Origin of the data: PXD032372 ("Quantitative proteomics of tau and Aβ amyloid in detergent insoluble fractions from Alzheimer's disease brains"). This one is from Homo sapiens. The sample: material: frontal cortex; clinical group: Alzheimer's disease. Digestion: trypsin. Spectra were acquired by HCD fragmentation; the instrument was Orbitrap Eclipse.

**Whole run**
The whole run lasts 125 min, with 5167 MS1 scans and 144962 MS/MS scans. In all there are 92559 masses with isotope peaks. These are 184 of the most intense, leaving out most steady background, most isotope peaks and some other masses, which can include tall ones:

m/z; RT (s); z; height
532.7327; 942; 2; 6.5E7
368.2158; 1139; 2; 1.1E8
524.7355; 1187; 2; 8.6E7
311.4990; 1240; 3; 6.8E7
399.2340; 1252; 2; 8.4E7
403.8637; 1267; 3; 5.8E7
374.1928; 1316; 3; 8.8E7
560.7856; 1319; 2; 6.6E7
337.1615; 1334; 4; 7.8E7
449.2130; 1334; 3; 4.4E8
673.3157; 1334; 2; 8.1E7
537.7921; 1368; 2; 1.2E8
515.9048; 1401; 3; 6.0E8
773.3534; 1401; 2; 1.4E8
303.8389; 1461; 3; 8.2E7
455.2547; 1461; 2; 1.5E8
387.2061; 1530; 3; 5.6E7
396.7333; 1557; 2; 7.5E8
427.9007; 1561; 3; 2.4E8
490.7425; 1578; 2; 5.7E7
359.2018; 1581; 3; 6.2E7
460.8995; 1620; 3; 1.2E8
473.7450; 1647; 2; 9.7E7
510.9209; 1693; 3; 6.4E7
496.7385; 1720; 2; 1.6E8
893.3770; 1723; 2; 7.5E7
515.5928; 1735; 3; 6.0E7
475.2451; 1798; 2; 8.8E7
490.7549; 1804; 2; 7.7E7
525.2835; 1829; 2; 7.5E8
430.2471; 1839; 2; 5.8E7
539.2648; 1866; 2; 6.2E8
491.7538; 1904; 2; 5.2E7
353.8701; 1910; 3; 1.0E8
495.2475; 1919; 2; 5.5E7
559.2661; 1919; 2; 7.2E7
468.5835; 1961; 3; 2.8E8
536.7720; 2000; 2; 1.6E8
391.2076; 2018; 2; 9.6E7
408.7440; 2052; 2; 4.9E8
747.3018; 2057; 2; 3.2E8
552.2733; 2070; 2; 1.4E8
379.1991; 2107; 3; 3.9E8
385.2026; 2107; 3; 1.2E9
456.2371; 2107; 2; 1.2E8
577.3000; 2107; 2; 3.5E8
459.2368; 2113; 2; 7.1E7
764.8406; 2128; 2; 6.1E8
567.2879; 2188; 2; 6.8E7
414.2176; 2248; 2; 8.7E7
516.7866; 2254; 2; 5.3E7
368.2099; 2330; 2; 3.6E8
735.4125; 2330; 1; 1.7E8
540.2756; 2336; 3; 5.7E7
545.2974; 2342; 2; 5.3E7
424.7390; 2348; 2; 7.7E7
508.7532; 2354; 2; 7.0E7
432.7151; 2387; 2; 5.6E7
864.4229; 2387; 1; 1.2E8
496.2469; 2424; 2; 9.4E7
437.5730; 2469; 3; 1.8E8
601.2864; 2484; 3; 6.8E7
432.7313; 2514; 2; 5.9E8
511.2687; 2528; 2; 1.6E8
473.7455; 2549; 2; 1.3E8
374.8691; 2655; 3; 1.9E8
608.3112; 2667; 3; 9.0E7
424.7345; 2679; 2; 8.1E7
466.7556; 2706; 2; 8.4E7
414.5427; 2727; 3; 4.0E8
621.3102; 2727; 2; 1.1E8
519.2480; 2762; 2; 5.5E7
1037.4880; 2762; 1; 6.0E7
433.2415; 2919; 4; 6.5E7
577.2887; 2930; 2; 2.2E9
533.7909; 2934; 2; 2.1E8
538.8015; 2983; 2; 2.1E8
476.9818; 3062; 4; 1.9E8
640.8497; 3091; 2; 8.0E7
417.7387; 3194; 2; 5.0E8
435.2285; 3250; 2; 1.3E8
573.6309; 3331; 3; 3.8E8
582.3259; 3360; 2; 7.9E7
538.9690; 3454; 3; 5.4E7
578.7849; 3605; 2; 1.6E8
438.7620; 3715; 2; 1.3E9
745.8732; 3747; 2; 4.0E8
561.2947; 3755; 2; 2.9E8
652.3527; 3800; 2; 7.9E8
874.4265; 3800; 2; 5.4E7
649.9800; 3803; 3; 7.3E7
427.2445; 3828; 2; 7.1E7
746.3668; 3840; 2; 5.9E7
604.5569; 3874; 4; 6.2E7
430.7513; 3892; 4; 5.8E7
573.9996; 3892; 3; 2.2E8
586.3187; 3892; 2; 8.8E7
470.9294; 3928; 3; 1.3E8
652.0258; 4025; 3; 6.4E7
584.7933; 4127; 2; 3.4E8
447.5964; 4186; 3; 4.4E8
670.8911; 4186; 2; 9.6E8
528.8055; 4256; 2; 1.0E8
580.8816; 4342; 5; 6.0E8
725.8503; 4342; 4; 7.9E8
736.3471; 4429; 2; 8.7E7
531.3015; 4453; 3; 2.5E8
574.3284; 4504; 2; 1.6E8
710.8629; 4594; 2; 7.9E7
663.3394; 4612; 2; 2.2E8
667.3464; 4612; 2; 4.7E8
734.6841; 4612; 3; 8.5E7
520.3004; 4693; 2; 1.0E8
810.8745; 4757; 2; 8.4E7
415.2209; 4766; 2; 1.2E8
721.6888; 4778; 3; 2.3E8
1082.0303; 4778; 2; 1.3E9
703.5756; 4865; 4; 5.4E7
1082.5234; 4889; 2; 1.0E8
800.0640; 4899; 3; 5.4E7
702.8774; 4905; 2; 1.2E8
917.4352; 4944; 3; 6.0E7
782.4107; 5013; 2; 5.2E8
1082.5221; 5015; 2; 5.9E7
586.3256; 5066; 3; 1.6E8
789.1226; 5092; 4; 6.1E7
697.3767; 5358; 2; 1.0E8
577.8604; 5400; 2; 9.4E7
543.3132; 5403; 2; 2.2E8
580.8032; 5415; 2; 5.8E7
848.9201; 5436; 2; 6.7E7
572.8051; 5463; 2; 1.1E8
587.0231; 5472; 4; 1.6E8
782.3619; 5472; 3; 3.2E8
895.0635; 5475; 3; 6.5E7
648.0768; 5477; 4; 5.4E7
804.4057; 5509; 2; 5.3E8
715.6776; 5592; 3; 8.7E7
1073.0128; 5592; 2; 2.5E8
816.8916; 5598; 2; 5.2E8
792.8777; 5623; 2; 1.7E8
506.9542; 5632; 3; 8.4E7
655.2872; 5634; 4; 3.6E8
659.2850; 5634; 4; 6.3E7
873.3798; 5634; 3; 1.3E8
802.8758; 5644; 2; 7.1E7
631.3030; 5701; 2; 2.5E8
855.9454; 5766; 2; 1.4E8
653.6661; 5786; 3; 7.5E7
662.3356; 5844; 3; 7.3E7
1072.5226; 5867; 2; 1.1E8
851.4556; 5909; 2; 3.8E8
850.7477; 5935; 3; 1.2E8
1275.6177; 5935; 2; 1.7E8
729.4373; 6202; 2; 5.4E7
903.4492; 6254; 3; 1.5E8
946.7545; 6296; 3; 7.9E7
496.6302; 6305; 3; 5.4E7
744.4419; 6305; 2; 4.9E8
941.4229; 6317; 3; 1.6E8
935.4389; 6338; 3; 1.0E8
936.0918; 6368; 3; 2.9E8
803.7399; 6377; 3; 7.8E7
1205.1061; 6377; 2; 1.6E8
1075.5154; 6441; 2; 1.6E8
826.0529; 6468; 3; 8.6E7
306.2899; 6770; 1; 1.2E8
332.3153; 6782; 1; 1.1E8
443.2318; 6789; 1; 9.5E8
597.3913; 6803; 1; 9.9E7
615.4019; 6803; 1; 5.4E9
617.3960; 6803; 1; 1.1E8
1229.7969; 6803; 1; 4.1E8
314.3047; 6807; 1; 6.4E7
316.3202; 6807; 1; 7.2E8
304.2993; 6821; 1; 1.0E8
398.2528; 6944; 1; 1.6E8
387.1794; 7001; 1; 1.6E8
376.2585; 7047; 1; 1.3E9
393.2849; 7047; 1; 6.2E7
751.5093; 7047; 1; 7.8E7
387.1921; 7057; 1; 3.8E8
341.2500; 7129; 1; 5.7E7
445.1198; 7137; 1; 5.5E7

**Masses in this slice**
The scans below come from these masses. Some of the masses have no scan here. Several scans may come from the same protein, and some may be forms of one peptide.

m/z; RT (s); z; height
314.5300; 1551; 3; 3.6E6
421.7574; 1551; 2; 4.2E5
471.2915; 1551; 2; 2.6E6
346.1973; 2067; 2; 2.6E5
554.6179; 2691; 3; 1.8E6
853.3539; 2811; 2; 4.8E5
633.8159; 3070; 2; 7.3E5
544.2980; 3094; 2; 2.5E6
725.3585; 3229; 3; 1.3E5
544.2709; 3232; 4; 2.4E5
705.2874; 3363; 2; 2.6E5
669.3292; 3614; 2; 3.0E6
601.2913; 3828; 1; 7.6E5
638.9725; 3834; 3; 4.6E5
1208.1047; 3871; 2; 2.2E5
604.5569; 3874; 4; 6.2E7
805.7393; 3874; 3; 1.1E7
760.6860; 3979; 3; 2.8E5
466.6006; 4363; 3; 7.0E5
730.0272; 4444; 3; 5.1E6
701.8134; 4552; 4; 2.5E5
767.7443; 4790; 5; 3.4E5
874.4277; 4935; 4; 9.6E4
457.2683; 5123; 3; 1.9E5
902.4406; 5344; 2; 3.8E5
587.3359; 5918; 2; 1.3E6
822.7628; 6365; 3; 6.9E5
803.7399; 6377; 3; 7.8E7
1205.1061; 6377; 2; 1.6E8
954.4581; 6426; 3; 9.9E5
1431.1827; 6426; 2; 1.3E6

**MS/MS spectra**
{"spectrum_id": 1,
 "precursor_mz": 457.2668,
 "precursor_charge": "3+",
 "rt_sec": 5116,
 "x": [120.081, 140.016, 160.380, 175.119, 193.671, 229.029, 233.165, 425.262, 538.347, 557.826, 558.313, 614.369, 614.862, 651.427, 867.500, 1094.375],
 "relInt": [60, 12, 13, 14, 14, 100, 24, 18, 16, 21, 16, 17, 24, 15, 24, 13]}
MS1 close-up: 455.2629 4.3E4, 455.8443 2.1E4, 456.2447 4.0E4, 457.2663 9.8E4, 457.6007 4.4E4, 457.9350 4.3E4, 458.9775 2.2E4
Matched peaks: 175.119 -> y1 | 425.262 -> y3 | 538.347 -> y4 | 651.427 -> y5 | 867.500 -> y7 | 233.165 -> a2 | 120.081 -> F immonium
Possible identities: {"FLLESELLLHR": "highly likely, 95%"}
Source protein: Zinc finger and BTB domain-containing protein 47 (ZBTB47, Q9UFB7)

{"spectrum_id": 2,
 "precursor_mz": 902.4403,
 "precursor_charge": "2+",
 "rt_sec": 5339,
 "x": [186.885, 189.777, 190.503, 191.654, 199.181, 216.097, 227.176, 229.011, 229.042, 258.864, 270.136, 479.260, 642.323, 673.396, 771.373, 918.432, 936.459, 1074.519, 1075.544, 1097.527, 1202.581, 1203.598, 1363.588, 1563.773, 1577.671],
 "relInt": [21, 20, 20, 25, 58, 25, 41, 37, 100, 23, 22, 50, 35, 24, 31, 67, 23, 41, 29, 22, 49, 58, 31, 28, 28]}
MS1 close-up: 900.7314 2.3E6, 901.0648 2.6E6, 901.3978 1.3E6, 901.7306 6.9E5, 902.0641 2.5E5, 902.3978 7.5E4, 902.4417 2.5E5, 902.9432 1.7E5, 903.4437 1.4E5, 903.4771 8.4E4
Matched peaks: 479.260 -> y4 | 642.323 -> y5 | 771.373 -> y6 | 918.432 -> y7 | 1074.519 -> y9 | 1202.581 -> y11 | 227.176 -> b2 | 199.181 -> a2 | 216.097 -> int(SQ)
Possible identities: {"ILSQC(+57.02)GAGVFEYFNAK": "highly likely, 90%"}
Source protein: Protein mono-ADP-ribosyltransferase PARP4 (PARP4, Q9UKK3)

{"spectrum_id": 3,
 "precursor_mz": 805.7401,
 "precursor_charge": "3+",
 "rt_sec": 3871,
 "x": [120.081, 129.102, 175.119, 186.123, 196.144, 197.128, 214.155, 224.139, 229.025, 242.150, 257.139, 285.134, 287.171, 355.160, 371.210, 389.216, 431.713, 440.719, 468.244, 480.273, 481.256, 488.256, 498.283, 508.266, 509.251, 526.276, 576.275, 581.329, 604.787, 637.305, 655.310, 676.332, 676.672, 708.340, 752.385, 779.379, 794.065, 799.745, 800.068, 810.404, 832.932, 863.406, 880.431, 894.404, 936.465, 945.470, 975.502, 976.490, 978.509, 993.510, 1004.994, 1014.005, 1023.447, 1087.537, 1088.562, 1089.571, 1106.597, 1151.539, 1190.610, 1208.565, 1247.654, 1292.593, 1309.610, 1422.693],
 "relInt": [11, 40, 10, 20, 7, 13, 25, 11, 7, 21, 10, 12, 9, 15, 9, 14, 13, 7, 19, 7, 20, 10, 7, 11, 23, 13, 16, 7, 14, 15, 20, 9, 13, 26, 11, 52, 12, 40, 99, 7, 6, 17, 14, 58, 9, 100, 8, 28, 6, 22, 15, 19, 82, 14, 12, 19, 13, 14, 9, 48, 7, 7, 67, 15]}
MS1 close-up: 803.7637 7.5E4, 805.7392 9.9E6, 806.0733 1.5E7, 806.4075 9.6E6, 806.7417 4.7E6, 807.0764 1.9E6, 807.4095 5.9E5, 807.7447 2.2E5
Matched peaks: 175.119 -> y1 | 637.305 -> y5 | 708.340 -> y6 | 779.379 -> y7 | 894.404 -> y8 | 1023.447 -> y9 | 1151.539 -> y10 | 576.275 -> y10 2+ | 1208.565 -> y11 | 604.787 -> y11 2+ | 1309.610 -> y12 | 655.310 -> y12 2+ | 1422.693 -> y13 | 945.470 -> y17 2+ | 1014.005 -> y18 2+ | 676.332 -> y18 3+ | 1087.537 -> y19 2+ | 242.150 -> b2 | 389.216 -> b3 | 526.276 -> b4 | 880.431 -> b7 | 440.719 -> b7 2+ | 993.510 -> b8 | 1106.597 -> b9 | 1292.593 -> y12-NH3 | 936.465 -> y17-H2O 2+ | 1004.994 -> y18-H2O 2+ | 224.139 -> b2-H2O | 371.210 -> b3-H2O | 508.266 -> b4-H2O | 509.251 -> b4-NH3 | 863.406 -> b7-NH3 | 431.713 -> b7-H2O 2+ | 975.502 -> b8-H2O | 976.490 -> b8-NH3 | 488.256 -> b8-H2O 2+ | 1089.571 -> b9-NH3 | 1190.610 -> b10-NH3 | 810.404 -> b14-NH3 2+ | 214.155 -> a2 | 498.283 -> a4 | 800.068 -> prec-NH3 3+ | 186.123 -> int(GK) | 257.139 -> int(FH-CO) | 285.134 -> int(FH) | 287.171 -> int(TGK) | 355.160 -> int(PEQ) | 468.244 -> int(PEQL) | 581.329 -> int(PEQLI) | 120.081 -> F immonium | 676.672 -> y18 3+ isotope
Possible identities: {"QLFHPEQLITGKEDAANNYAR": "almost certain, 99%"}
Source protein: Tubulin alpha-1B chain (TUBA1B, P68363) (or a close relative)

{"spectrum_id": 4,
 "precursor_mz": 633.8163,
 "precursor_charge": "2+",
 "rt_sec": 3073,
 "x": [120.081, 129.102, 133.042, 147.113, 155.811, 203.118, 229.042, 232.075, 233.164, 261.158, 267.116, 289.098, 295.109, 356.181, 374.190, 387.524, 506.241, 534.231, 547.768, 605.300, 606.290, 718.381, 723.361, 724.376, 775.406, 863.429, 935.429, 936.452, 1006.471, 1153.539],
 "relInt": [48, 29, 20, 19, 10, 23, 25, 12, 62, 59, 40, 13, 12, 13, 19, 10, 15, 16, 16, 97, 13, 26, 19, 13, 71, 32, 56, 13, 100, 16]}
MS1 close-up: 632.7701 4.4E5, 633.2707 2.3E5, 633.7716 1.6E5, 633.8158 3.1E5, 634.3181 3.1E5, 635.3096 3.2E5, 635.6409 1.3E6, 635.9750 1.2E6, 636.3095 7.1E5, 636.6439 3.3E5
Matched peaks: 605.300 -> y6 | 718.381 -> y7 | 775.406 -> y8 | 935.429 -> y9 | 1006.471 -> y10 | 1153.539 -> y11 | 261.158 -> b2 | 233.164 -> a2 | 232.075 -> int(AC(+57.02)) | 289.098 -> int(AC(+57.02)G) | 120.081 -> F immonium | 133.042 -> C(cam) immonium
Possible identities: {"LFAC(+57.02)GIGSTANR": "almost certain, 99%"}
Source protein: Protein mono-ADP-ribosyltransferase PARP4 (PARP4, Q9UKK3)

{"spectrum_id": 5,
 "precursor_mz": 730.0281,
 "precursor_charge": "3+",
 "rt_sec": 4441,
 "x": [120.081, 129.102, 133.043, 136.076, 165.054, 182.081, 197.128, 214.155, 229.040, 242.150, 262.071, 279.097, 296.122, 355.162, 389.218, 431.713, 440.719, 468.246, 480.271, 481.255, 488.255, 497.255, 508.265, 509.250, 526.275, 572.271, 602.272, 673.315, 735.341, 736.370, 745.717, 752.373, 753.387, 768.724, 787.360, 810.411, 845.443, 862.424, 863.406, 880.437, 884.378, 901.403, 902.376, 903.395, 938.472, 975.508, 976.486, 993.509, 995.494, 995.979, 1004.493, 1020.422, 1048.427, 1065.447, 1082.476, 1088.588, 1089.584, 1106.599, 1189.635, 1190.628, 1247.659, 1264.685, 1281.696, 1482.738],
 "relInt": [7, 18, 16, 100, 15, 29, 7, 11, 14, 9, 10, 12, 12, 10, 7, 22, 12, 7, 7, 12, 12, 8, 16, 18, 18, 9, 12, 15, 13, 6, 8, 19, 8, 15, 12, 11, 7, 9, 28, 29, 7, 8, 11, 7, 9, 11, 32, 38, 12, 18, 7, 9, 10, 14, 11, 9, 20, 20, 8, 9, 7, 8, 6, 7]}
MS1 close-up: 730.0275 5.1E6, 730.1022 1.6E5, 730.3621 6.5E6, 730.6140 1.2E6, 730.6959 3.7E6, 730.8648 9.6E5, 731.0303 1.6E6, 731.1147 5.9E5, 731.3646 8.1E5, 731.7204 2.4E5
Matched peaks: 182.081 -> y1 | 296.122 -> y2 | 1082.476 -> y10 | 242.150 -> b2 | 389.218 -> b3 | 526.275 -> b4 | 752.373 -> b6 | 880.437 -> b7 | 440.719 -> b7 2+ | 993.509 -> b8 | 497.255 -> b8 2+ | 1106.599 -> b9 | 279.097 -> y2-NH3 | 1065.447 -> y10-NH3 | 508.265 -> b4-H2O | 509.250 -> b4-NH3 | 735.341 -> b6-NH3 | 862.424 -> b7-H2O | 863.406 -> b7-NH3 | 431.713 -> b7-H2O 2+ | 975.508 -> b8-H2O | 976.486 -> b8-NH3 | 488.255 -> b8-H2O 2+ | 1088.588 -> b9-H2O | 1089.584 -> b9-NH3 | 1189.635 -> b10-H2O | 1190.628 -> b10-NH3 | 810.411 -> b14-NH3 2+ | 938.472 -> b17-NH3 2+ | 995.494 -> b18-NH3 2+ | 214.155 -> a2 | 355.162 -> int(PEQ) | 468.246 -> int(PEQL) | 120.081 -> F immonium | 136.076 -> Y immonium
Possible identities: {"QLFHPEQLITGKEDAANNY": "about even, 50%", "QIFHPEQLITGKEDAANNY": "about even, 50%"}
Source protein: Tubulin alpha-1B chain (TUBA1B, P68363) (or a close relative)

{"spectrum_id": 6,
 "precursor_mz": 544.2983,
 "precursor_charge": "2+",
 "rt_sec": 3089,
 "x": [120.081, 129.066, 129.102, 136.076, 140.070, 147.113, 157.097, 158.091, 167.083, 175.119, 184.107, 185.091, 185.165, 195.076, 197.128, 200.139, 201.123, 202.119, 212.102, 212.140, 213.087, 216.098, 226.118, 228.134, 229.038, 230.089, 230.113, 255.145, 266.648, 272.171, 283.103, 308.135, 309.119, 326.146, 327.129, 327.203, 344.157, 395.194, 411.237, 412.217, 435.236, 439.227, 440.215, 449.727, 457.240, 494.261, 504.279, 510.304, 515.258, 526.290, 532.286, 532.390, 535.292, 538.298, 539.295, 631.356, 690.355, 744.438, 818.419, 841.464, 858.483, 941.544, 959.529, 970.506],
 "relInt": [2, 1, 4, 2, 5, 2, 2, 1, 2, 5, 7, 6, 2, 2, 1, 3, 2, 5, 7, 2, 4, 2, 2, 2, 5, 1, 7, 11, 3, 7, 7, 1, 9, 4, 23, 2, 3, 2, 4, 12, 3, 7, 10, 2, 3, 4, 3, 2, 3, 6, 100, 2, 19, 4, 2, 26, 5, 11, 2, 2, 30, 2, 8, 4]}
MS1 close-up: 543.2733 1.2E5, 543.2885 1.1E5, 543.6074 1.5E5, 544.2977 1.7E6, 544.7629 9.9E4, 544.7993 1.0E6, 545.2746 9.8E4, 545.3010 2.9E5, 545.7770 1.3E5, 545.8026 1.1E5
Matched peaks: 175.119 -> y1 | 272.171 -> y2 | 435.236 -> y3 | 532.286 -> y4 | 266.648 -> y4 2+ | 631.356 -> y5 | 744.438 -> y6 | 858.483 -> y7 | 959.529 -> y8 | 230.113 -> b2 | 344.157 -> b3 | 457.240 -> b4 | 158.091 -> y1-NH3 | 255.145 -> y2-NH3 | 515.258 -> y4-NH3 | 841.464 -> y7-NH3 | 212.102 -> b2-H2O | 213.087 -> b2-NH3 | 326.146 -> b3-H2O | 327.129 -> b3-NH3 | 439.227 -> b4-H2O | 440.215 -> b4-NH3 | 538.298 -> b5-H2O | 202.119 -> a2 | 535.292 -> prec-H2O 2+ | 197.128 -> int(VP) | 200.139 -> int(NL-CO) | 216.098 -> int(TN) | 228.134 -> int(NL) | 327.203 -> int(NLV) | 136.076 -> Y immonium
Possible identities: {"QTNLVPYPR": "almost certain, 99%"}
Source protein: Tubulin alpha-1B chain (TUBA1B, P68363) (or a close relative)

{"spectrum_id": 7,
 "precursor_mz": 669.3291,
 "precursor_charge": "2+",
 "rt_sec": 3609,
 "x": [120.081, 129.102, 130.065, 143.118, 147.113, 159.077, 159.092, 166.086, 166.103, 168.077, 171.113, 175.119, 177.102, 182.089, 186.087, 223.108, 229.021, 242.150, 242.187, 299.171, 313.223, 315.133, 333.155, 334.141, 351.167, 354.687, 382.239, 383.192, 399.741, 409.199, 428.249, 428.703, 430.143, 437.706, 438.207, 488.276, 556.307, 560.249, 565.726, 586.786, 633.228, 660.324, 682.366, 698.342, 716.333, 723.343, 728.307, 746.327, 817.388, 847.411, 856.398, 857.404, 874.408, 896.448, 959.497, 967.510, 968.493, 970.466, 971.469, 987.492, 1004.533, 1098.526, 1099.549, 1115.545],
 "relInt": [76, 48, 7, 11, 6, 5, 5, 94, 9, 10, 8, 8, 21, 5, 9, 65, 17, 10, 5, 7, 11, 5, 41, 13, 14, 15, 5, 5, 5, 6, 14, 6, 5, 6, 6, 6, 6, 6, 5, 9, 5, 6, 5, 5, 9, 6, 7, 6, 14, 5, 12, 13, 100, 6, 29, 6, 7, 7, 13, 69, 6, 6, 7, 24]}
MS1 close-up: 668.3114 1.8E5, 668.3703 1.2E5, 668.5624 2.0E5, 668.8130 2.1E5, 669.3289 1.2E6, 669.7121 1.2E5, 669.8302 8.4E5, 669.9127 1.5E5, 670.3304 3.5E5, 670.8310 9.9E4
Matched peaks: 166.086 -> y1 | 223.108 -> y2 | 351.167 -> y3 | 242.187 -> b2 | 313.223 -> b3 | 428.249 -> b4 | 556.307 -> b5 | 716.333 -> b6 | 817.388 -> b7 | 409.199 -> b7 2+ | 874.408 -> b8 | 437.706 -> b8 2+ | 987.492 -> b9 | 1115.545 -> b10 | 586.786 -> b11 2+ | 333.155 -> y3-H2O | 334.141 -> y3-NH3 | 698.342 -> b6-H2O | 856.398 -> b8-H2O | 428.703 -> b8-H2O 2+ | 970.466 -> b9-NH3 | 1098.526 -> b10-NH3 | 959.497 -> a9 | 660.324 -> prec-H2O 2+ | 143.118 -> int(GL-CO) | 159.077 -> int(TG) | 171.113 -> int(GL) | 186.087 -> int(QG) | 242.150 -> int(LQ) | 299.171 -> int(GLQ) | 120.081 -> F immonium | 438.207 -> b8 2+ isotope | 857.404 -> b8-H2O isotope
Possible identities: {"KLADQC(+57.02)TGLQGF": "almost certain, 99%"}
Source protein: Tubulin alpha-1B chain (TUBA1B, P68363) (or a close relative)

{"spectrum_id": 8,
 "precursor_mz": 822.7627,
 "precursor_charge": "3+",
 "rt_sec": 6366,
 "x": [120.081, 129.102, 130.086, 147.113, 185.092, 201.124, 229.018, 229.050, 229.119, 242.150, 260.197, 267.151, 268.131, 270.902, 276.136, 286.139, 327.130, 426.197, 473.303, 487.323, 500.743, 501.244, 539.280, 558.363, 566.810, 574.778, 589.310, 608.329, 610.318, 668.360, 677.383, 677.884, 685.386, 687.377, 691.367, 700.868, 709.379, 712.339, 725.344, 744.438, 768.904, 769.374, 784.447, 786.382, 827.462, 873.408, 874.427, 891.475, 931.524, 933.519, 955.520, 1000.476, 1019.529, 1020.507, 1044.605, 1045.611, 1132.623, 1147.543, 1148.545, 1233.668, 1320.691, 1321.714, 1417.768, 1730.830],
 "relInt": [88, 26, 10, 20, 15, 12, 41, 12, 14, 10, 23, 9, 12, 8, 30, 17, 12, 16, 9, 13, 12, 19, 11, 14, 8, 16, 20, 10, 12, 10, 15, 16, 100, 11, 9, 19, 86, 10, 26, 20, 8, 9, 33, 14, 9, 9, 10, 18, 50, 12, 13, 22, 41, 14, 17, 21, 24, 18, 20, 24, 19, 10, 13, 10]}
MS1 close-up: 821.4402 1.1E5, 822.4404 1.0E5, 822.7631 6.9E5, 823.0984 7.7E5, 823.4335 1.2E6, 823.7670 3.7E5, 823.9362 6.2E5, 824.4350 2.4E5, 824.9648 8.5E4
Matched peaks: 147.113 -> y1 | 260.197 -> y2 | 473.303 -> y4 | 685.386 -> y6 | 784.447 -> y7 | 931.524 -> y8 | 1044.605 -> y9 | 955.520 -> y17 2+ | 276.136 -> b2 | 786.382 -> b8 | 1000.476 -> b10 | 500.743 -> b10 2+ | 1147.543 -> b11 | 129.102 -> y1-H2O | 130.086 -> y1-NH3 | 668.360 -> y6-NH3 | 286.139 -> int(AVD) | 327.130 -> int(PDN) | 426.197 -> int(VPDN) | 539.280 -> int(PDNVL) | 120.081 -> F immonium | 1045.611 -> y9 isotope | 1148.545 -> b11 isotope
Possible identities: {"KM(+15.99)PPSASAVDFFQLFVPDNVLK": "almost certain, 99%"}
Source protein: PiggyBac transposable element-derived protein 5 (PGBD5, Q8N414)

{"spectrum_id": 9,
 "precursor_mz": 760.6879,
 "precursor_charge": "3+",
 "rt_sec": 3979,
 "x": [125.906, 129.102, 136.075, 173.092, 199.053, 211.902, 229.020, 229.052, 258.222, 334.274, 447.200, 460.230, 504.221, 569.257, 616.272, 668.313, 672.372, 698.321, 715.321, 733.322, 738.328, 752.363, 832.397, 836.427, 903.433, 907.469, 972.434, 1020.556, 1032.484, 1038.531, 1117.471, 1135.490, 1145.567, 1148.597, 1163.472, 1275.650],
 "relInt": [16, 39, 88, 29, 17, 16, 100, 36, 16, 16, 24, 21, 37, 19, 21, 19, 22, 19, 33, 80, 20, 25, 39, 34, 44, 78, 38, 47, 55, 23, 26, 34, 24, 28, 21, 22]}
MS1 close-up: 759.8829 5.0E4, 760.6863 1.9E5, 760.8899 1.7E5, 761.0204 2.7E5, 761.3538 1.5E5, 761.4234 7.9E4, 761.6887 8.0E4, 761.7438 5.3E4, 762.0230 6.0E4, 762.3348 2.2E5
Matched peaks: 447.200 -> y4 | 504.221 -> y5 | 733.322 -> y7 | 832.397 -> y8 | 903.433 -> y9 | 1032.484 -> y10 | 1145.567 -> y11 | 715.321 -> b6 | 972.434 -> b8 | 1135.490 -> b9 | 569.257 -> b5-H2O | 1117.471 -> b9-H2O | 616.272 -> b10-NH3 2+ | 136.075 -> Y immonium
Possible identities: {"EKEEAQQEYLEAVTQGHGAY": "highly likely, 90%"}
Source protein: Protein mono-ADP-ribosyltransferase PARP4 (PARP4, Q9UKK3)

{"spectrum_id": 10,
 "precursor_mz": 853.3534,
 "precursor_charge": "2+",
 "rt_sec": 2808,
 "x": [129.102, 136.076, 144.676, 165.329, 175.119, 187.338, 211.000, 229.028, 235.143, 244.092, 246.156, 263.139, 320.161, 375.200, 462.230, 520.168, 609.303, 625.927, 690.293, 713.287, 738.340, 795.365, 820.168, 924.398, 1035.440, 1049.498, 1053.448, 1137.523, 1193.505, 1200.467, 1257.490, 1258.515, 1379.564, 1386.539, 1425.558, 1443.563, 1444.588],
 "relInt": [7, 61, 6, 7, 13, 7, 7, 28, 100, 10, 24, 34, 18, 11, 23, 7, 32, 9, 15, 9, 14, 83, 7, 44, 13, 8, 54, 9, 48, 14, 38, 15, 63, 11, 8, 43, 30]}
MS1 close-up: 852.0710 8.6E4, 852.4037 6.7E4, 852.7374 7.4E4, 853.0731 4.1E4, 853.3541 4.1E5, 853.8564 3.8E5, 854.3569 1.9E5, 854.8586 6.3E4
Matched peaks: 175.119 -> y1 | 246.156 -> y2 | 375.200 -> y3 | 462.230 -> y4 | 609.303 -> y5 | 738.340 -> y6 | 795.365 -> y7 | 924.398 -> y8 | 1053.448 -> y9 | 1200.467 -> y10 | 1257.490 -> y11 | 1386.539 -> y12 | 1443.563 -> y13 | 263.139 -> b2 | 320.161 -> b3 | 1035.440 -> y9-H2O | 1193.505 -> y11-CH4SO | 1379.564 -> y13-CH4SO | 1425.558 -> y13-H2O | 713.287 -> y13-H2O 2+ | 235.143 -> a2 | 244.092 -> int(GEG) | 136.076 -> Y immonium
Possible identities: {"YVGEGM(+15.99)EEGEFSEAR": "almost certain, 99%"}
Source protein: Tubulin alpha-1B chain (TUBA1B, P68363) (or a close relative)

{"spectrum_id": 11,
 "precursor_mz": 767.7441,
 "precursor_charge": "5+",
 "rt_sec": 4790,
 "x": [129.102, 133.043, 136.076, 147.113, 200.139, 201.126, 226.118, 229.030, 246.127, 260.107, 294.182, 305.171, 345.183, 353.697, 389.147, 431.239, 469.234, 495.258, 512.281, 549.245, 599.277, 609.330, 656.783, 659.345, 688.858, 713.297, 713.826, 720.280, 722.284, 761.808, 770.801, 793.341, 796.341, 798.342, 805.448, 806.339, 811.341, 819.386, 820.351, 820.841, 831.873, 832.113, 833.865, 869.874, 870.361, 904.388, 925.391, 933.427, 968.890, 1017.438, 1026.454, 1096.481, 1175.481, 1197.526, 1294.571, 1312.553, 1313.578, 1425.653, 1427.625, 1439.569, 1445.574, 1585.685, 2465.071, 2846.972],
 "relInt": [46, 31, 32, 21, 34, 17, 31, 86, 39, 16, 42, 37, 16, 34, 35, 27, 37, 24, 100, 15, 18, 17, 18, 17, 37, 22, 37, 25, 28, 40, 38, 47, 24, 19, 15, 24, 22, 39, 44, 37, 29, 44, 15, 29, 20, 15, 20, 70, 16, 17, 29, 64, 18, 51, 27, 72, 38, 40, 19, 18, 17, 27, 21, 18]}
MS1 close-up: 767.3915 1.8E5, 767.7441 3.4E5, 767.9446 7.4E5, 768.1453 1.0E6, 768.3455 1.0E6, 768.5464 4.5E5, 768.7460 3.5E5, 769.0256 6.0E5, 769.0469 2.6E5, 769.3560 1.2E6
Matched peaks: 147.113 -> y1 | 294.182 -> y2 | 431.239 -> y3 | 659.345 -> y5 | 819.386 -> y6 | 933.427 -> y7 | 1096.481 -> y8 | 1197.526 -> y9 | 599.277 -> y9 2+ | 1312.553 -> y10 | 656.783 -> y10 2+ | 1425.653 -> y11 | 1585.685 -> y12 | 793.341 -> y12 2+ | 200.139 -> b2 | 512.281 -> b5 | 609.330 -> b6 | 305.171 -> b6 2+ | 353.697 -> b7 2+ | 805.448 -> b8 | 1026.454 -> b18 2+ | 129.102 -> y1-H2O | 1294.571 -> y10-H2O | 833.865 -> y13-H2O 2+ | 495.258 -> b5-NH3 | 345.183 -> b7-NH3 2+ | 1017.438 -> b18-H2O 2+ | 226.118 -> int(PQ) | 260.107 -> int(VC(+57.02)) | 389.147 -> int(C(+57.02)LD) | 133.043 -> C(cam) immonium | 136.076 -> Y immonium
Possible identities: {"AKSPQPPVEEEDEHFDDTVVC(+57.02)LDTYNC(+57.02)DLHFK": "almost certain, 99%"}
Source protein: Heterogeneous nuclear ribonucleoprotein U (HNRNPU, Q00839)

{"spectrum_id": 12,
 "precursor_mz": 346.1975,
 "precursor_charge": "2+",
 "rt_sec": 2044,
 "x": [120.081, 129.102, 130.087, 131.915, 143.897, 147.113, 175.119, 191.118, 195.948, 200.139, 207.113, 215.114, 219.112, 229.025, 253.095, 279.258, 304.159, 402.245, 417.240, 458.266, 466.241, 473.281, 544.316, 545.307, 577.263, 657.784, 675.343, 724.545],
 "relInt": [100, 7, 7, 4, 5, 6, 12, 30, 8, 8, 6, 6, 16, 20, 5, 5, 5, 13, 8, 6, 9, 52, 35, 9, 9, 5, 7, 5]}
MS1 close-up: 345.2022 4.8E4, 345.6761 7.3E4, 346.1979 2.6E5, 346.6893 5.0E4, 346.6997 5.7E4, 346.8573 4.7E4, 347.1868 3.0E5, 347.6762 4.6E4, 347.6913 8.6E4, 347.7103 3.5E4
Matched peaks: 175.119 -> y1 | 402.245 -> y4 | 473.281 -> y5 | 544.316 -> y6 | 219.112 -> b2 | 215.114 -> y2-NH3 | 191.118 -> a2 | 120.081 -> F immonium
Possible identities: {"FAAGLGR": "highly likely, 95%"}
Source protein: Histone deacetylase 5 (HDAC5, Q9UQL6)

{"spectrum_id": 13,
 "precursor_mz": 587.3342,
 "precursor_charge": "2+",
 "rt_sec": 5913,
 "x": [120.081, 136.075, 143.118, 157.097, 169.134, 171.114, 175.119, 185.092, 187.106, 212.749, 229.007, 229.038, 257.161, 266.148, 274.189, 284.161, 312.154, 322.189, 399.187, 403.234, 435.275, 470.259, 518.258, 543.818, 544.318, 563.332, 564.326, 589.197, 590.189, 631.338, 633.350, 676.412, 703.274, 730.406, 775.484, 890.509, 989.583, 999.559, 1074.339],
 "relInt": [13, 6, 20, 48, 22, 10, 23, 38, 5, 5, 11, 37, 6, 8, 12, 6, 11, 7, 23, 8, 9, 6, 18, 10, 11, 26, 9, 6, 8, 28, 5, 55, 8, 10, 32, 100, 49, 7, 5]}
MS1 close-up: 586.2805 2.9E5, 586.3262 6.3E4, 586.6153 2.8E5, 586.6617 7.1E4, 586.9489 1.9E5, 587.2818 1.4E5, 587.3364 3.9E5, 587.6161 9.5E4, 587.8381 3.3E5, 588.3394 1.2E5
Matched peaks: 175.119 -> y1 | 322.189 -> y2 | 435.275 -> y3 | 563.332 -> y4 | 676.412 -> y5 | 775.484 -> y6 | 890.509 -> y7 | 989.583 -> y8 | 543.818 -> y9 2+ | 185.092 -> b2 | 284.161 -> b3 | 399.187 -> b4 | 999.559 -> b9 | 266.148 -> b3-H2O | 157.097 -> a2 | 312.154 -> int(PVD) | 120.081 -> F immonium | 544.318 -> y9 2+ isotope
Possible identities: {"SPVDVLQIFR": "almost certain, 99%"}
Source protein: Protein mono-ADP-ribosyltransferase PARP4 (PARP4, Q9UKK3)

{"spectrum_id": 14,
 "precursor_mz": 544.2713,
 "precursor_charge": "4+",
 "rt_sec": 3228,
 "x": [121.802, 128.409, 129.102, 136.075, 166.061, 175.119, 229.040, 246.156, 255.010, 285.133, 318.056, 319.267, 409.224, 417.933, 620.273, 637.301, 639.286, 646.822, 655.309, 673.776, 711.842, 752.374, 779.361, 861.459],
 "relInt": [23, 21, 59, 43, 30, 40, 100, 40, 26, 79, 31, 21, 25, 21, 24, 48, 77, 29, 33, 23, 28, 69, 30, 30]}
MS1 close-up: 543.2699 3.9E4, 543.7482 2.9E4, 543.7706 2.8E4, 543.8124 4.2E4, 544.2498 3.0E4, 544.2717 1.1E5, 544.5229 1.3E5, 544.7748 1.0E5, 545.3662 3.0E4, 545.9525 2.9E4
Relative to scan 3, this peptide measures about 241.14 Da lighter. Shared peaks include scan 3's y1, y5 and y12 2+. Shifted by that mass: that scan's b4 to 285.133 (b2 here), b7 to 639.286 (b5 here), b8 to 752.374 (b6 here).
Matched peaks: 175.119 -> y1 | 246.156 -> y2 | 409.224 -> y3 | 637.301 -> y5 | 655.309 -> y12 2+ | 711.842 -> y13 2+ | 285.133 -> b2 | 639.286 -> b5 | 752.374 -> b6 | 620.273 -> y5-NH3 | 136.075 -> Y immonium
Possible identities: {"FHPEQLITGKEDAANNYAR": "highly likely, 90%"}
Source protein: Tubulin alpha-1B chain (TUBA1B, P68363) (or a close relative)

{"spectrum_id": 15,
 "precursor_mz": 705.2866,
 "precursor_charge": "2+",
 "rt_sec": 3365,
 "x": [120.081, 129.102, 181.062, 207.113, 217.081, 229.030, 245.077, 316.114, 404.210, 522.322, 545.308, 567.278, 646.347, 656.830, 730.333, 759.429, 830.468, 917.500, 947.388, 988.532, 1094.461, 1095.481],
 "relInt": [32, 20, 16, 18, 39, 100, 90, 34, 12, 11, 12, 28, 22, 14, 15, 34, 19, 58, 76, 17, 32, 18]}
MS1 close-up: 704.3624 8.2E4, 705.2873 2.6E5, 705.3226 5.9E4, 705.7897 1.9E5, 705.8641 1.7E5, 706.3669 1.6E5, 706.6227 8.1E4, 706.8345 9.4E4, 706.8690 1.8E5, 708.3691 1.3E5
Matched peaks: 404.210 -> y3 | 567.278 -> y4 | 730.333 -> y5 | 947.388 -> y7 | 1094.461 -> y8 | 245.077 -> b2 | 316.114 -> b3 | 129.102 -> y1-H2O | 217.081 -> a2 | 120.081 -> F immonium
Possible identities: {"DEAFGC(+57.02)YYQEK": "almost certain, 99%"}
Source protein: Signal transducer and activator of transcription 2 (STAT2, P52630)

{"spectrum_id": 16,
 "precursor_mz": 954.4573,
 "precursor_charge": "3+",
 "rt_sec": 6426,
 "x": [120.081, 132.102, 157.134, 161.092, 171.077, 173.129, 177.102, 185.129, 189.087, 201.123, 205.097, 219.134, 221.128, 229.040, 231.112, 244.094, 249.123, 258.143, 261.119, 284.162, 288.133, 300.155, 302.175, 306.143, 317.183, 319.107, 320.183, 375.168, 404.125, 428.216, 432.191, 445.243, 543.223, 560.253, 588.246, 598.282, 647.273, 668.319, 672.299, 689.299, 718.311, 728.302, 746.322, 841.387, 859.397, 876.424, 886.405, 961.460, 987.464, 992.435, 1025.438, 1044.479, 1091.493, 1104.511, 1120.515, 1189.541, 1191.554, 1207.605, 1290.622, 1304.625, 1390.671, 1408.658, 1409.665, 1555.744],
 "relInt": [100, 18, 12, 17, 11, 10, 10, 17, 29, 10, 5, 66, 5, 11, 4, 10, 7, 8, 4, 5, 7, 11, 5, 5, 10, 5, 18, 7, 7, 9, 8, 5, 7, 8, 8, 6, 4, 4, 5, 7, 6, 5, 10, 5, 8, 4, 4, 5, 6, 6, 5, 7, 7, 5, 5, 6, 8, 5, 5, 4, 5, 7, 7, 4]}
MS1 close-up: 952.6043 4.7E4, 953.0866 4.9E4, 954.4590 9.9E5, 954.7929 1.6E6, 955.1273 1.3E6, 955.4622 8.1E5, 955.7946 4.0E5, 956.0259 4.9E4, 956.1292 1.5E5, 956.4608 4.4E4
Matched peaks: 132.102 -> y1 | 219.134 -> y2 | 320.183 -> y3 | 668.319 -> y7 | 185.129 -> b2 | 300.155 -> b3 | 428.216 -> b4 | 588.246 -> b5 | 689.299 -> b6 | 746.322 -> b7 | 859.397 -> b8 | 987.464 -> b9 | 1044.479 -> b10 | 1191.554 -> b11 | 1304.625 -> b12 | 961.460 -> b17 2+ | 201.123 -> y2-H2O | 302.175 -> y3-H2O | 728.302 -> b7-H2O | 841.387 -> b8-H2O | 1189.541 -> b24-NH3 2+ | 157.134 -> a2 | 560.253 -> a5 | 161.092 -> int(TS-CO) | 171.077 -> int(TS-H2O) | 177.102 -> int(GF-CO) | 189.087 -> int(TS) | 205.097 -> int(GF) | 221.128 -> int(FT-CO) | 231.112 -> int(FT-H2O) | 244.094 -> int(DQ) | 249.123 -> int(FT) | 288.133 -> int(GFT-H2O) | 306.143 -> int(GFT) | 319.107 -> int(C(+57.02)TG) | 404.125 -> int(DQC(+57.02)) | 432.191 -> int(C(+57.02)TGL) | 120.081 -> F immonium
Possible identities: {"LADQC(+57.02)TGLQGFLVFHSFGGGTGSGFTSL": "almost certain, 99%"}
Source protein: Tubulin alpha-1B chain (TUBA1B, P68363) (or a close relative)

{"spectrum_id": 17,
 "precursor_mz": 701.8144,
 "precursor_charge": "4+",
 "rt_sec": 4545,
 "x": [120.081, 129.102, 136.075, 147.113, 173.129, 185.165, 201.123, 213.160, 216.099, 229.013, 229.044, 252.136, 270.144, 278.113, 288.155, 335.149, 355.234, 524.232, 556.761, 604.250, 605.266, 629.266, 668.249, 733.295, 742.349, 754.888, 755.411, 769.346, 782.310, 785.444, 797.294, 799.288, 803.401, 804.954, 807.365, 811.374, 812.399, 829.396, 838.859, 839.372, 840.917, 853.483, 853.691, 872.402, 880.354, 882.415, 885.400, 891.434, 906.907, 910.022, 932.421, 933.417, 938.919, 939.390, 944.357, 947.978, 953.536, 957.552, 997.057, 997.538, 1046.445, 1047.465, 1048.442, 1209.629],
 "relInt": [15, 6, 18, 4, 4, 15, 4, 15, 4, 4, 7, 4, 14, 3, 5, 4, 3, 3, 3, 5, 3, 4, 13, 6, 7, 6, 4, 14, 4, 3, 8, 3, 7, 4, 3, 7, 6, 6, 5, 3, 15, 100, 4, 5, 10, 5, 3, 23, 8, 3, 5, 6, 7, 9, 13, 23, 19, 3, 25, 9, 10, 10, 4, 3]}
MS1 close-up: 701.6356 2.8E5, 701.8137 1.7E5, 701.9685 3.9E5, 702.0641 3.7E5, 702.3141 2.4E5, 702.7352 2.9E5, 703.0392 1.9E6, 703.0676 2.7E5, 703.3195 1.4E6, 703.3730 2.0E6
Matched peaks: 147.113 -> y1 | 803.401 -> y7 | 782.310 -> y13 2+ | 838.859 -> y14 2+ | 938.919 -> y16 2+ | 629.266 -> b5 | 742.349 -> b6 | 829.396 -> b7 | 129.102 -> y1-H2O | 811.374 -> b7-H2O | 120.081 -> F immonium | 136.075 -> Y immonium
Possible identities: {"AYHEQLSVAEITNAC(+57.02)FEPANQM(+15.99)VK with a potassium ion in place of a proton (+37.956 Da) (unlocalised)": "less likely, 35%"}
Source protein: Tubulin alpha-1B chain (TUBA1B, P68363) (or a close relative), if the peptide is right

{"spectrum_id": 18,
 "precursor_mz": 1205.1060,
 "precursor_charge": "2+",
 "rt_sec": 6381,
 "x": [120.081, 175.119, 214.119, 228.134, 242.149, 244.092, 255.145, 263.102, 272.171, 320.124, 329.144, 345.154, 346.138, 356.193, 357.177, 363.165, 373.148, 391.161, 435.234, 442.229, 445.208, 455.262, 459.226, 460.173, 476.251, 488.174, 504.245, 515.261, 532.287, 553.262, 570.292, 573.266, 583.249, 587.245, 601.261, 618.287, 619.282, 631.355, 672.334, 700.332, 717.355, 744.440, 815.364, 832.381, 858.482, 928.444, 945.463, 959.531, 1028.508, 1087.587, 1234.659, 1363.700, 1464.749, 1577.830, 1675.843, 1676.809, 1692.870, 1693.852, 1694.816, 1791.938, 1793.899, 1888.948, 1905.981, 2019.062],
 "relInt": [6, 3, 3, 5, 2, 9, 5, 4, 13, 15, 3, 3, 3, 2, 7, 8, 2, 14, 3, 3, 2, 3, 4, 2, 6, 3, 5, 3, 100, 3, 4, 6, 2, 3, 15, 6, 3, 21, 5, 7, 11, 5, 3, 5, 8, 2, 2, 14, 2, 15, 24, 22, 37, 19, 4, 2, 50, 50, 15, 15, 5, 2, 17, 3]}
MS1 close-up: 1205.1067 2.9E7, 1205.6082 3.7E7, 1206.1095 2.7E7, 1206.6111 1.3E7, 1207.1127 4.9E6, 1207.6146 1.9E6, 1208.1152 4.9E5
Compared with scan 6, this peptide measures about 1321.62 Da heavier. The peaks in common include that scan's y1, y2, y3, y4, y5, y6, y7 and y8.
Matched peaks: 175.119 -> y1 | 272.171 -> y2 | 435.234 -> y3 | 532.287 -> y4 | 631.355 -> y5 | 744.440 -> y6 | 858.482 -> y7 | 959.531 -> y8 | 1087.587 -> y9 | 1234.659 -> y10 | 1363.700 -> y11 | 1464.749 -> y12 | 1577.830 -> y13 | 1692.870 -> y14 | 1791.938 -> y15 | 1905.981 -> y16 | 2019.062 -> y17 | 263.102 -> b2 | 320.124 -> b3 | 391.161 -> b4 | 504.245 -> b5 | 618.287 -> b6 | 717.355 -> b7 | 832.381 -> b8 | 945.463 -> b9 | 255.145 -> y2-NH3 | 515.261 -> y4-NH3 | 1675.843 -> y14-NH3 | 1888.948 -> y16-NH3 | 373.148 -> b4-H2O | 601.261 -> b6-NH3 | 700.332 -> b7-NH3 | 928.444 -> b9-NH3 | 1028.508 -> b10-H2O | 363.165 -> a4 | 476.251 -> a5 | 214.119 -> int(NV) | 228.134 -> int(LN) | 242.149 -> int(GAL) | 244.092 -> int(DGA) | 329.144 -> int(NVD) | 356.193 -> int(GALN) | 357.177 -> int(DGAL) | 442.229 -> int(LNVD) | 120.081 -> F immonium
Possible identities: {"FDGALNVDLTEFQTNLVPYPR": "almost certain, 99%"}
Source protein: Tubulin alpha-1B chain (TUBA1B, P68363) (or a close relative)

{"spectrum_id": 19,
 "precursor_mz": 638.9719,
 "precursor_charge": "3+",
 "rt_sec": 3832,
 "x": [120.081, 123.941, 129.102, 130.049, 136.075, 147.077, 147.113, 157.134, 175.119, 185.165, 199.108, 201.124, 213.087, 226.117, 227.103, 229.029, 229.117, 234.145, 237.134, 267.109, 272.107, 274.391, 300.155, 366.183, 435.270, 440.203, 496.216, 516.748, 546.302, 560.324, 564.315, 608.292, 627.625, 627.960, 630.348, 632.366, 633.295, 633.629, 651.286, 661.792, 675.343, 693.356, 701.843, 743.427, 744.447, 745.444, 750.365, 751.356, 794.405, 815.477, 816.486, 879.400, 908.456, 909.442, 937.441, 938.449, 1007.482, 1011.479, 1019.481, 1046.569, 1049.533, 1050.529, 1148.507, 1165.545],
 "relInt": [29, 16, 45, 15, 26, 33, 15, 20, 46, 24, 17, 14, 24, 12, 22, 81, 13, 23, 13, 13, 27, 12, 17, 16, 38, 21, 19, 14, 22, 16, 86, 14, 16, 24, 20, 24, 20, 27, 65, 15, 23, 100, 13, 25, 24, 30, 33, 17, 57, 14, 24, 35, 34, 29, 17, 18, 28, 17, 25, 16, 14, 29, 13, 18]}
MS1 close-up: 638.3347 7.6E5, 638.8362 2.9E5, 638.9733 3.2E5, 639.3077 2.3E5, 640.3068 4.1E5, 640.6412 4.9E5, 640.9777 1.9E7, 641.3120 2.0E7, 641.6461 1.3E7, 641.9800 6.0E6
Matched peaks: 175.119 -> y1 | 435.270 -> y3 | 564.315 -> y4 | 693.356 -> y5 | 794.405 -> y6 | 908.456 -> y7 | 1165.545 -> y9 | 272.107 -> b2 | 651.286 -> b5 | 750.365 -> b6 | 879.400 -> b7 | 440.203 -> b7 2+ | 546.302 -> y4-H2O | 675.343 -> y5-H2O | 1019.481 -> y8-NH3 | 1148.507 -> y9-NH3 | 496.216 -> b4-H2O | 633.295 -> prec-NH3 3+ | 201.124 -> int(VE-CO) | 229.117 -> int(VE) | 237.134 -> int(HV) | 267.109 -> int(EH) | 120.081 -> F immonium | 633.629 -> prec-NH3 3+ isotope
Possible identities: {"C(+39.99)KIEHVEQNTEEFLR": "more likely than not, 75%"}
Source protein: Protein mono-ADP-ribosyltransferase PARP4 (PARP4, Q9UKK3), if the peptide is right

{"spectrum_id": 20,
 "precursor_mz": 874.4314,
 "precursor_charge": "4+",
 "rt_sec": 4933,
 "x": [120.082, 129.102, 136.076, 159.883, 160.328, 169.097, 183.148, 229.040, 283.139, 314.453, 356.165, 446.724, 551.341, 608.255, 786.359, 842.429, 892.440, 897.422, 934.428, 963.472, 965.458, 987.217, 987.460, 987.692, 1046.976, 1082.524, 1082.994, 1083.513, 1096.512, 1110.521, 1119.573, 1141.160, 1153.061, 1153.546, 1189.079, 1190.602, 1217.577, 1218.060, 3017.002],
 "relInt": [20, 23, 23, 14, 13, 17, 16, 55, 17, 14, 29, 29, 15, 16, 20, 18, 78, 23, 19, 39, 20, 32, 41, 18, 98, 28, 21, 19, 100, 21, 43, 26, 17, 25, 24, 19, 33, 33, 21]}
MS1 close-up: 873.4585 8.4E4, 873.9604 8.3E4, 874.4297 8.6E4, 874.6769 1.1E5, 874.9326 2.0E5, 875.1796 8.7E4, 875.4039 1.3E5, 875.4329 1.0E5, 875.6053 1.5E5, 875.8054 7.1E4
Matched peaks: 892.440 -> y8 | 446.724 -> y8 2+ | 963.472 -> y9 | 1119.573 -> y11 | 1190.602 -> y12 | 965.458 -> y28 3+ | 1046.976 -> b20 2+ | 1096.512 -> b21 2+ | 1153.061 -> b22 2+ | 129.102 -> y1-H2O | 169.097 -> int(AP) | 120.082 -> F immonium
Possible identities: {"LESLSAESHRPPGNC(+57.02)GEVN(+0.98)GVIAGVAPSVEAFDK": "about even, 40%", "LESLSAESHRPPGN(+0.98)C(+57.02)GEVNGVIAGVAPSVEAFDK": "less likely, 15%"}
Source protein: Adenylyl cyclase-associated protein 2 (CAP2, P40123), if the peptide is right

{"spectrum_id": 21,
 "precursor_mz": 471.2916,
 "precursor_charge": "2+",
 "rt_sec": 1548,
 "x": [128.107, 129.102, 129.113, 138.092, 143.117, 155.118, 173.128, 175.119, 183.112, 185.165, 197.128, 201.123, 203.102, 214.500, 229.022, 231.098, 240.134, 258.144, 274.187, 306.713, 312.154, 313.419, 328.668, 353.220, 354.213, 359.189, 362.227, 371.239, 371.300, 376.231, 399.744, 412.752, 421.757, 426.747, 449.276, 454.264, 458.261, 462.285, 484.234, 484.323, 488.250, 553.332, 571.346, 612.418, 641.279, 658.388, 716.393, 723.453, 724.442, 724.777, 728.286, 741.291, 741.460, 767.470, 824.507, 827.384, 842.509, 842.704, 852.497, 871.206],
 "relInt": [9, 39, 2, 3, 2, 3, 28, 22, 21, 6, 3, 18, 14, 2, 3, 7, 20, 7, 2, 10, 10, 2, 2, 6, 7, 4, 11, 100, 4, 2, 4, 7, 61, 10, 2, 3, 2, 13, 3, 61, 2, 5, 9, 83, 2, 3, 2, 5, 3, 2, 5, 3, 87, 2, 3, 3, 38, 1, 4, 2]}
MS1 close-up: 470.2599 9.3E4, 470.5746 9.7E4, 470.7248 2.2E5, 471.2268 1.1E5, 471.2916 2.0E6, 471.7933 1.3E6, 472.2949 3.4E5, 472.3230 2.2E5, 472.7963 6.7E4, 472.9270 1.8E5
Matched peaks: 175.119 -> y1 | 274.187 -> y2 | 371.239 -> y3 | 484.323 -> y4 | 612.418 -> y5 | 306.713 -> y5 2+ | 741.460 -> y6 | 842.509 -> y7 | 421.757 -> y7 2+ | 201.123 -> b2 | 458.261 -> b4 | 571.346 -> b5 | 767.470 -> b7 | 354.213 -> y3-NH3 | 723.453 -> y6-H2O | 362.227 -> y6-H2O 2+ | 412.752 -> y7-H2O 2+ | 183.112 -> b2-H2O | 312.154 -> b3-H2O | 553.332 -> b5-H2O | 173.128 -> a2 | 462.285 -> prec-H2O 2+ | 197.128 -> int(PV) | 203.102 -> int(TE-CO) | 231.098 -> int(TE) | 240.134 -> int(EK-H2O) | 258.144 -> int(EK) | 359.189 -> int(TEK) | 129.113 -> R immonium
Possible identities: {"VTEKIPVR": "almost certain, 99%"}
Source protein: Heterogeneous nuclear ribonucleoprotein U (HNRNPU, Q00839)

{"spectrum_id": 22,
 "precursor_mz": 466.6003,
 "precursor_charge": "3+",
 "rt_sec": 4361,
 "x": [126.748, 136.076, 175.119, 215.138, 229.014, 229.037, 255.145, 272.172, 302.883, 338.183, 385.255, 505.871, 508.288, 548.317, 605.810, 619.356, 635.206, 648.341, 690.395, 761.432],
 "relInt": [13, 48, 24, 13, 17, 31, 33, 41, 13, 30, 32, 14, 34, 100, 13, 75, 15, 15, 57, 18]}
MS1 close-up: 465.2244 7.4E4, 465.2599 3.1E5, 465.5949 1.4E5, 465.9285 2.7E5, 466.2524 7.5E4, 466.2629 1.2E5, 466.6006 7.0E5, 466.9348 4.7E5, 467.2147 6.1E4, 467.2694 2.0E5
Matched peaks: 175.119 -> y1 | 272.172 -> y2 | 385.255 -> y3 | 548.317 -> y4 | 619.356 -> y5 | 690.395 -> y6 | 338.183 -> b3 | 508.288 -> b5 | 255.145 -> y2-NH3 | 761.432 -> b8-H2O | 136.076 -> Y immonium
Possible identities: {"SLHIGLSAAYLPR": "almost certain, 99%"}
Source protein: Protein mono-ADP-ribosyltransferase PARP4 (PARP4, Q9UKK3)

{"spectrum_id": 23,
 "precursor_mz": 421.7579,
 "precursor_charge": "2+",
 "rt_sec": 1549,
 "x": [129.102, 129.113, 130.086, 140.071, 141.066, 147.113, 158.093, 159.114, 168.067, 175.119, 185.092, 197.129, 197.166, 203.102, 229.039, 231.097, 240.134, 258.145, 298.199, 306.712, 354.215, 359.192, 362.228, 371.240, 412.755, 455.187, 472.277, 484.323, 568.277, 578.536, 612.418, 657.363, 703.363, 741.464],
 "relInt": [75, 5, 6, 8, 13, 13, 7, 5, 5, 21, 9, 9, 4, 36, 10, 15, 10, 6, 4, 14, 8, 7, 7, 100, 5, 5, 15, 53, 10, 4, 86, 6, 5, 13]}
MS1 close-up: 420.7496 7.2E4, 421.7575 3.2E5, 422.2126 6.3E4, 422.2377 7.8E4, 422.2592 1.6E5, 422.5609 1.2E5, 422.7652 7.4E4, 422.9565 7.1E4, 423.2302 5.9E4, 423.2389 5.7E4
Against scan 21, this peptide measures about 99.07 Da lighter. The two peak together, so the shorter may have broken off the longer in the ion source. Shared peaks include scan 21's y1, y3, y4, y5, y5 2+ and y6. Moved by the same mass: that scan's b4 to 359.192 (b3 here), b5 to 472.277 (b4 here).
Matched peaks: 175.119 -> y1 | 371.240 -> y3 | 484.323 -> y4 | 612.418 -> y5 | 306.712 -> y5 2+ | 741.464 -> y6 | 231.097 -> b2 | 359.192 -> b3 | 472.277 -> b4 | 158.093 -> y1-NH3 | 354.215 -> y3-NH3 | 298.199 -> y5-NH3 2+ | 362.228 -> y6-H2O 2+ | 203.102 -> a2 | 412.755 -> prec-H2O 2+ | 197.129 -> int(PV) | 240.134 -> int(EK-H2O) | 258.145 -> int(EK) | 129.113 -> R immonium
Possible identities: {"TEKIPVR": "almost certain, 99%"}
Source protein: Heterogeneous nuclear ribonucleoprotein U (HNRNPU, Q00839)

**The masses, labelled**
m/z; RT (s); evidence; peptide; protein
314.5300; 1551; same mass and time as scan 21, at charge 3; VTEKIPVR; HNRNPU
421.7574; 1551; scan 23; TEKIPVR; HNRNPU
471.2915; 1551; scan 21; VTEKIPVR; HNRNPU
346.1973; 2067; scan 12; FAAGLGR; HDAC5
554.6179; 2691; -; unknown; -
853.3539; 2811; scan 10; YVGEGM(+15.99)EEGEFSEAR; TUBA1B (or a close relative)
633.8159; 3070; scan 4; LFAC(+57.02)GIGSTANR; PARP4
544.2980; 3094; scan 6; QTNLVPYPR; TUBA1B (or a close relative)
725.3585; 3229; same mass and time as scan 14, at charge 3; FHPEQLITGKEDAANNYAR; TUBA1B (or a close relative)
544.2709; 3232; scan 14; FHPEQLITGKEDAANNYAR; TUBA1B (or a close relative)
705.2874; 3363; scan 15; DEAFGC(+57.02)YYQEK; STAT2
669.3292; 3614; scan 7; KLADQC(+57.02)TGLQGF; TUBA1B (or a close relative)
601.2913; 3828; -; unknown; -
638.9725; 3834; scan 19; C(+39.99)KIEHVEQNTEEFLR (uncertain); PARP4, if the peptide is right
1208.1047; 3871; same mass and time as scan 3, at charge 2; QLFHPEQLITGKEDAANNYAR; TUBA1B (or a close relative)
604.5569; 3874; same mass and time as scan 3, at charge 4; QLFHPEQLITGKEDAANNYAR; TUBA1B (or a close relative)
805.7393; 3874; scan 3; QLFHPEQLITGKEDAANNYAR; TUBA1B (or a close relative)
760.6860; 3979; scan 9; EKEEAQQEYLEAVTQGHGAY; PARP4
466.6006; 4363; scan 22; SLHIGLSAAYLPR; PARP4
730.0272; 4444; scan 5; QLFHPEQLITGKEDAANNY (I or L uncertain); TUBA1B (or a close relative)
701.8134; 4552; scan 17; AYHEQLSVAEITNAC(+57.02)FEPANQM(+15.99)VK with a potassium ion in place of a proton (+37.956 Da) (unlocalised) (only a guess); TUBA1B (or a close relative), if the peptide is right
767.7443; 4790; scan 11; AKSPQPPVEEEDEHFDDTVVC(+57.02)LDTYNC(+57.02)DLHFK; HNRNPU
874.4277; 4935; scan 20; LESLSAESHRPPGNC(+57.02)GEVN(+0.98)GVIAGVAPSVEAFDK (only a guess); CAP2, if the peptide is right
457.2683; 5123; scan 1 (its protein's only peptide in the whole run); FLLESELLLHR; ZBTB47 (rests on one peptide)
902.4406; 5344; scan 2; ILSQC(+57.02)GAGVFEYFNAK; PARP4
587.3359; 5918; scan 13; SPVDVLQIFR; PARP4
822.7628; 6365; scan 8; KM(+15.99)PPSASAVDFFQLFVPDNVLK; PGBD5
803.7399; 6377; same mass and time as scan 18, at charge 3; FDGALNVDLTEFQTNLVPYPR; TUBA1B (or a close relative)
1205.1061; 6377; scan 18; FDGALNVDLTEFQTNLVPYPR; TUBA1B (or a close relative)
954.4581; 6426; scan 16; LADQC(+57.02)TGLQGFLVFHSFGGGTGSGFTSL; TUBA1B (or a close relative)
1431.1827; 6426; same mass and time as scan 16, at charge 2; LADQC(+57.02)TGLQGFLVFHSFGGGTGSGFTSL; TUBA1B (or a close relative)

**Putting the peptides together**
- Scans 2, 4, 9, 13 and 22: 5 peptides of Protein mono-ADP-ribosyltransferase PARP4 (PARP4, Q9UKK3). These scans cover residues 407-416, 685-704, 830-842, 999-1010 and 1015-1030 of its 1724 residues. Scan 19 may belong here too.
- Scans 3, 5, 6, 7, 10, 14, 16 and 18: 8 peptides of Tubulin alpha-1B chain (TUBA1B, P68363). These scans cover residues 85-105, 124-152, 244-264 and 408-422 of its 451 residues. Each could also come from a close relative. Scan 17 may belong here too.
- Scans 11, 21 and 23: 3 peptides of Heterogeneous nuclear ribonucleoprotein U (HNRNPU, Q00839). These scans cover residues 269-300 and 340-347 of its 825 residues.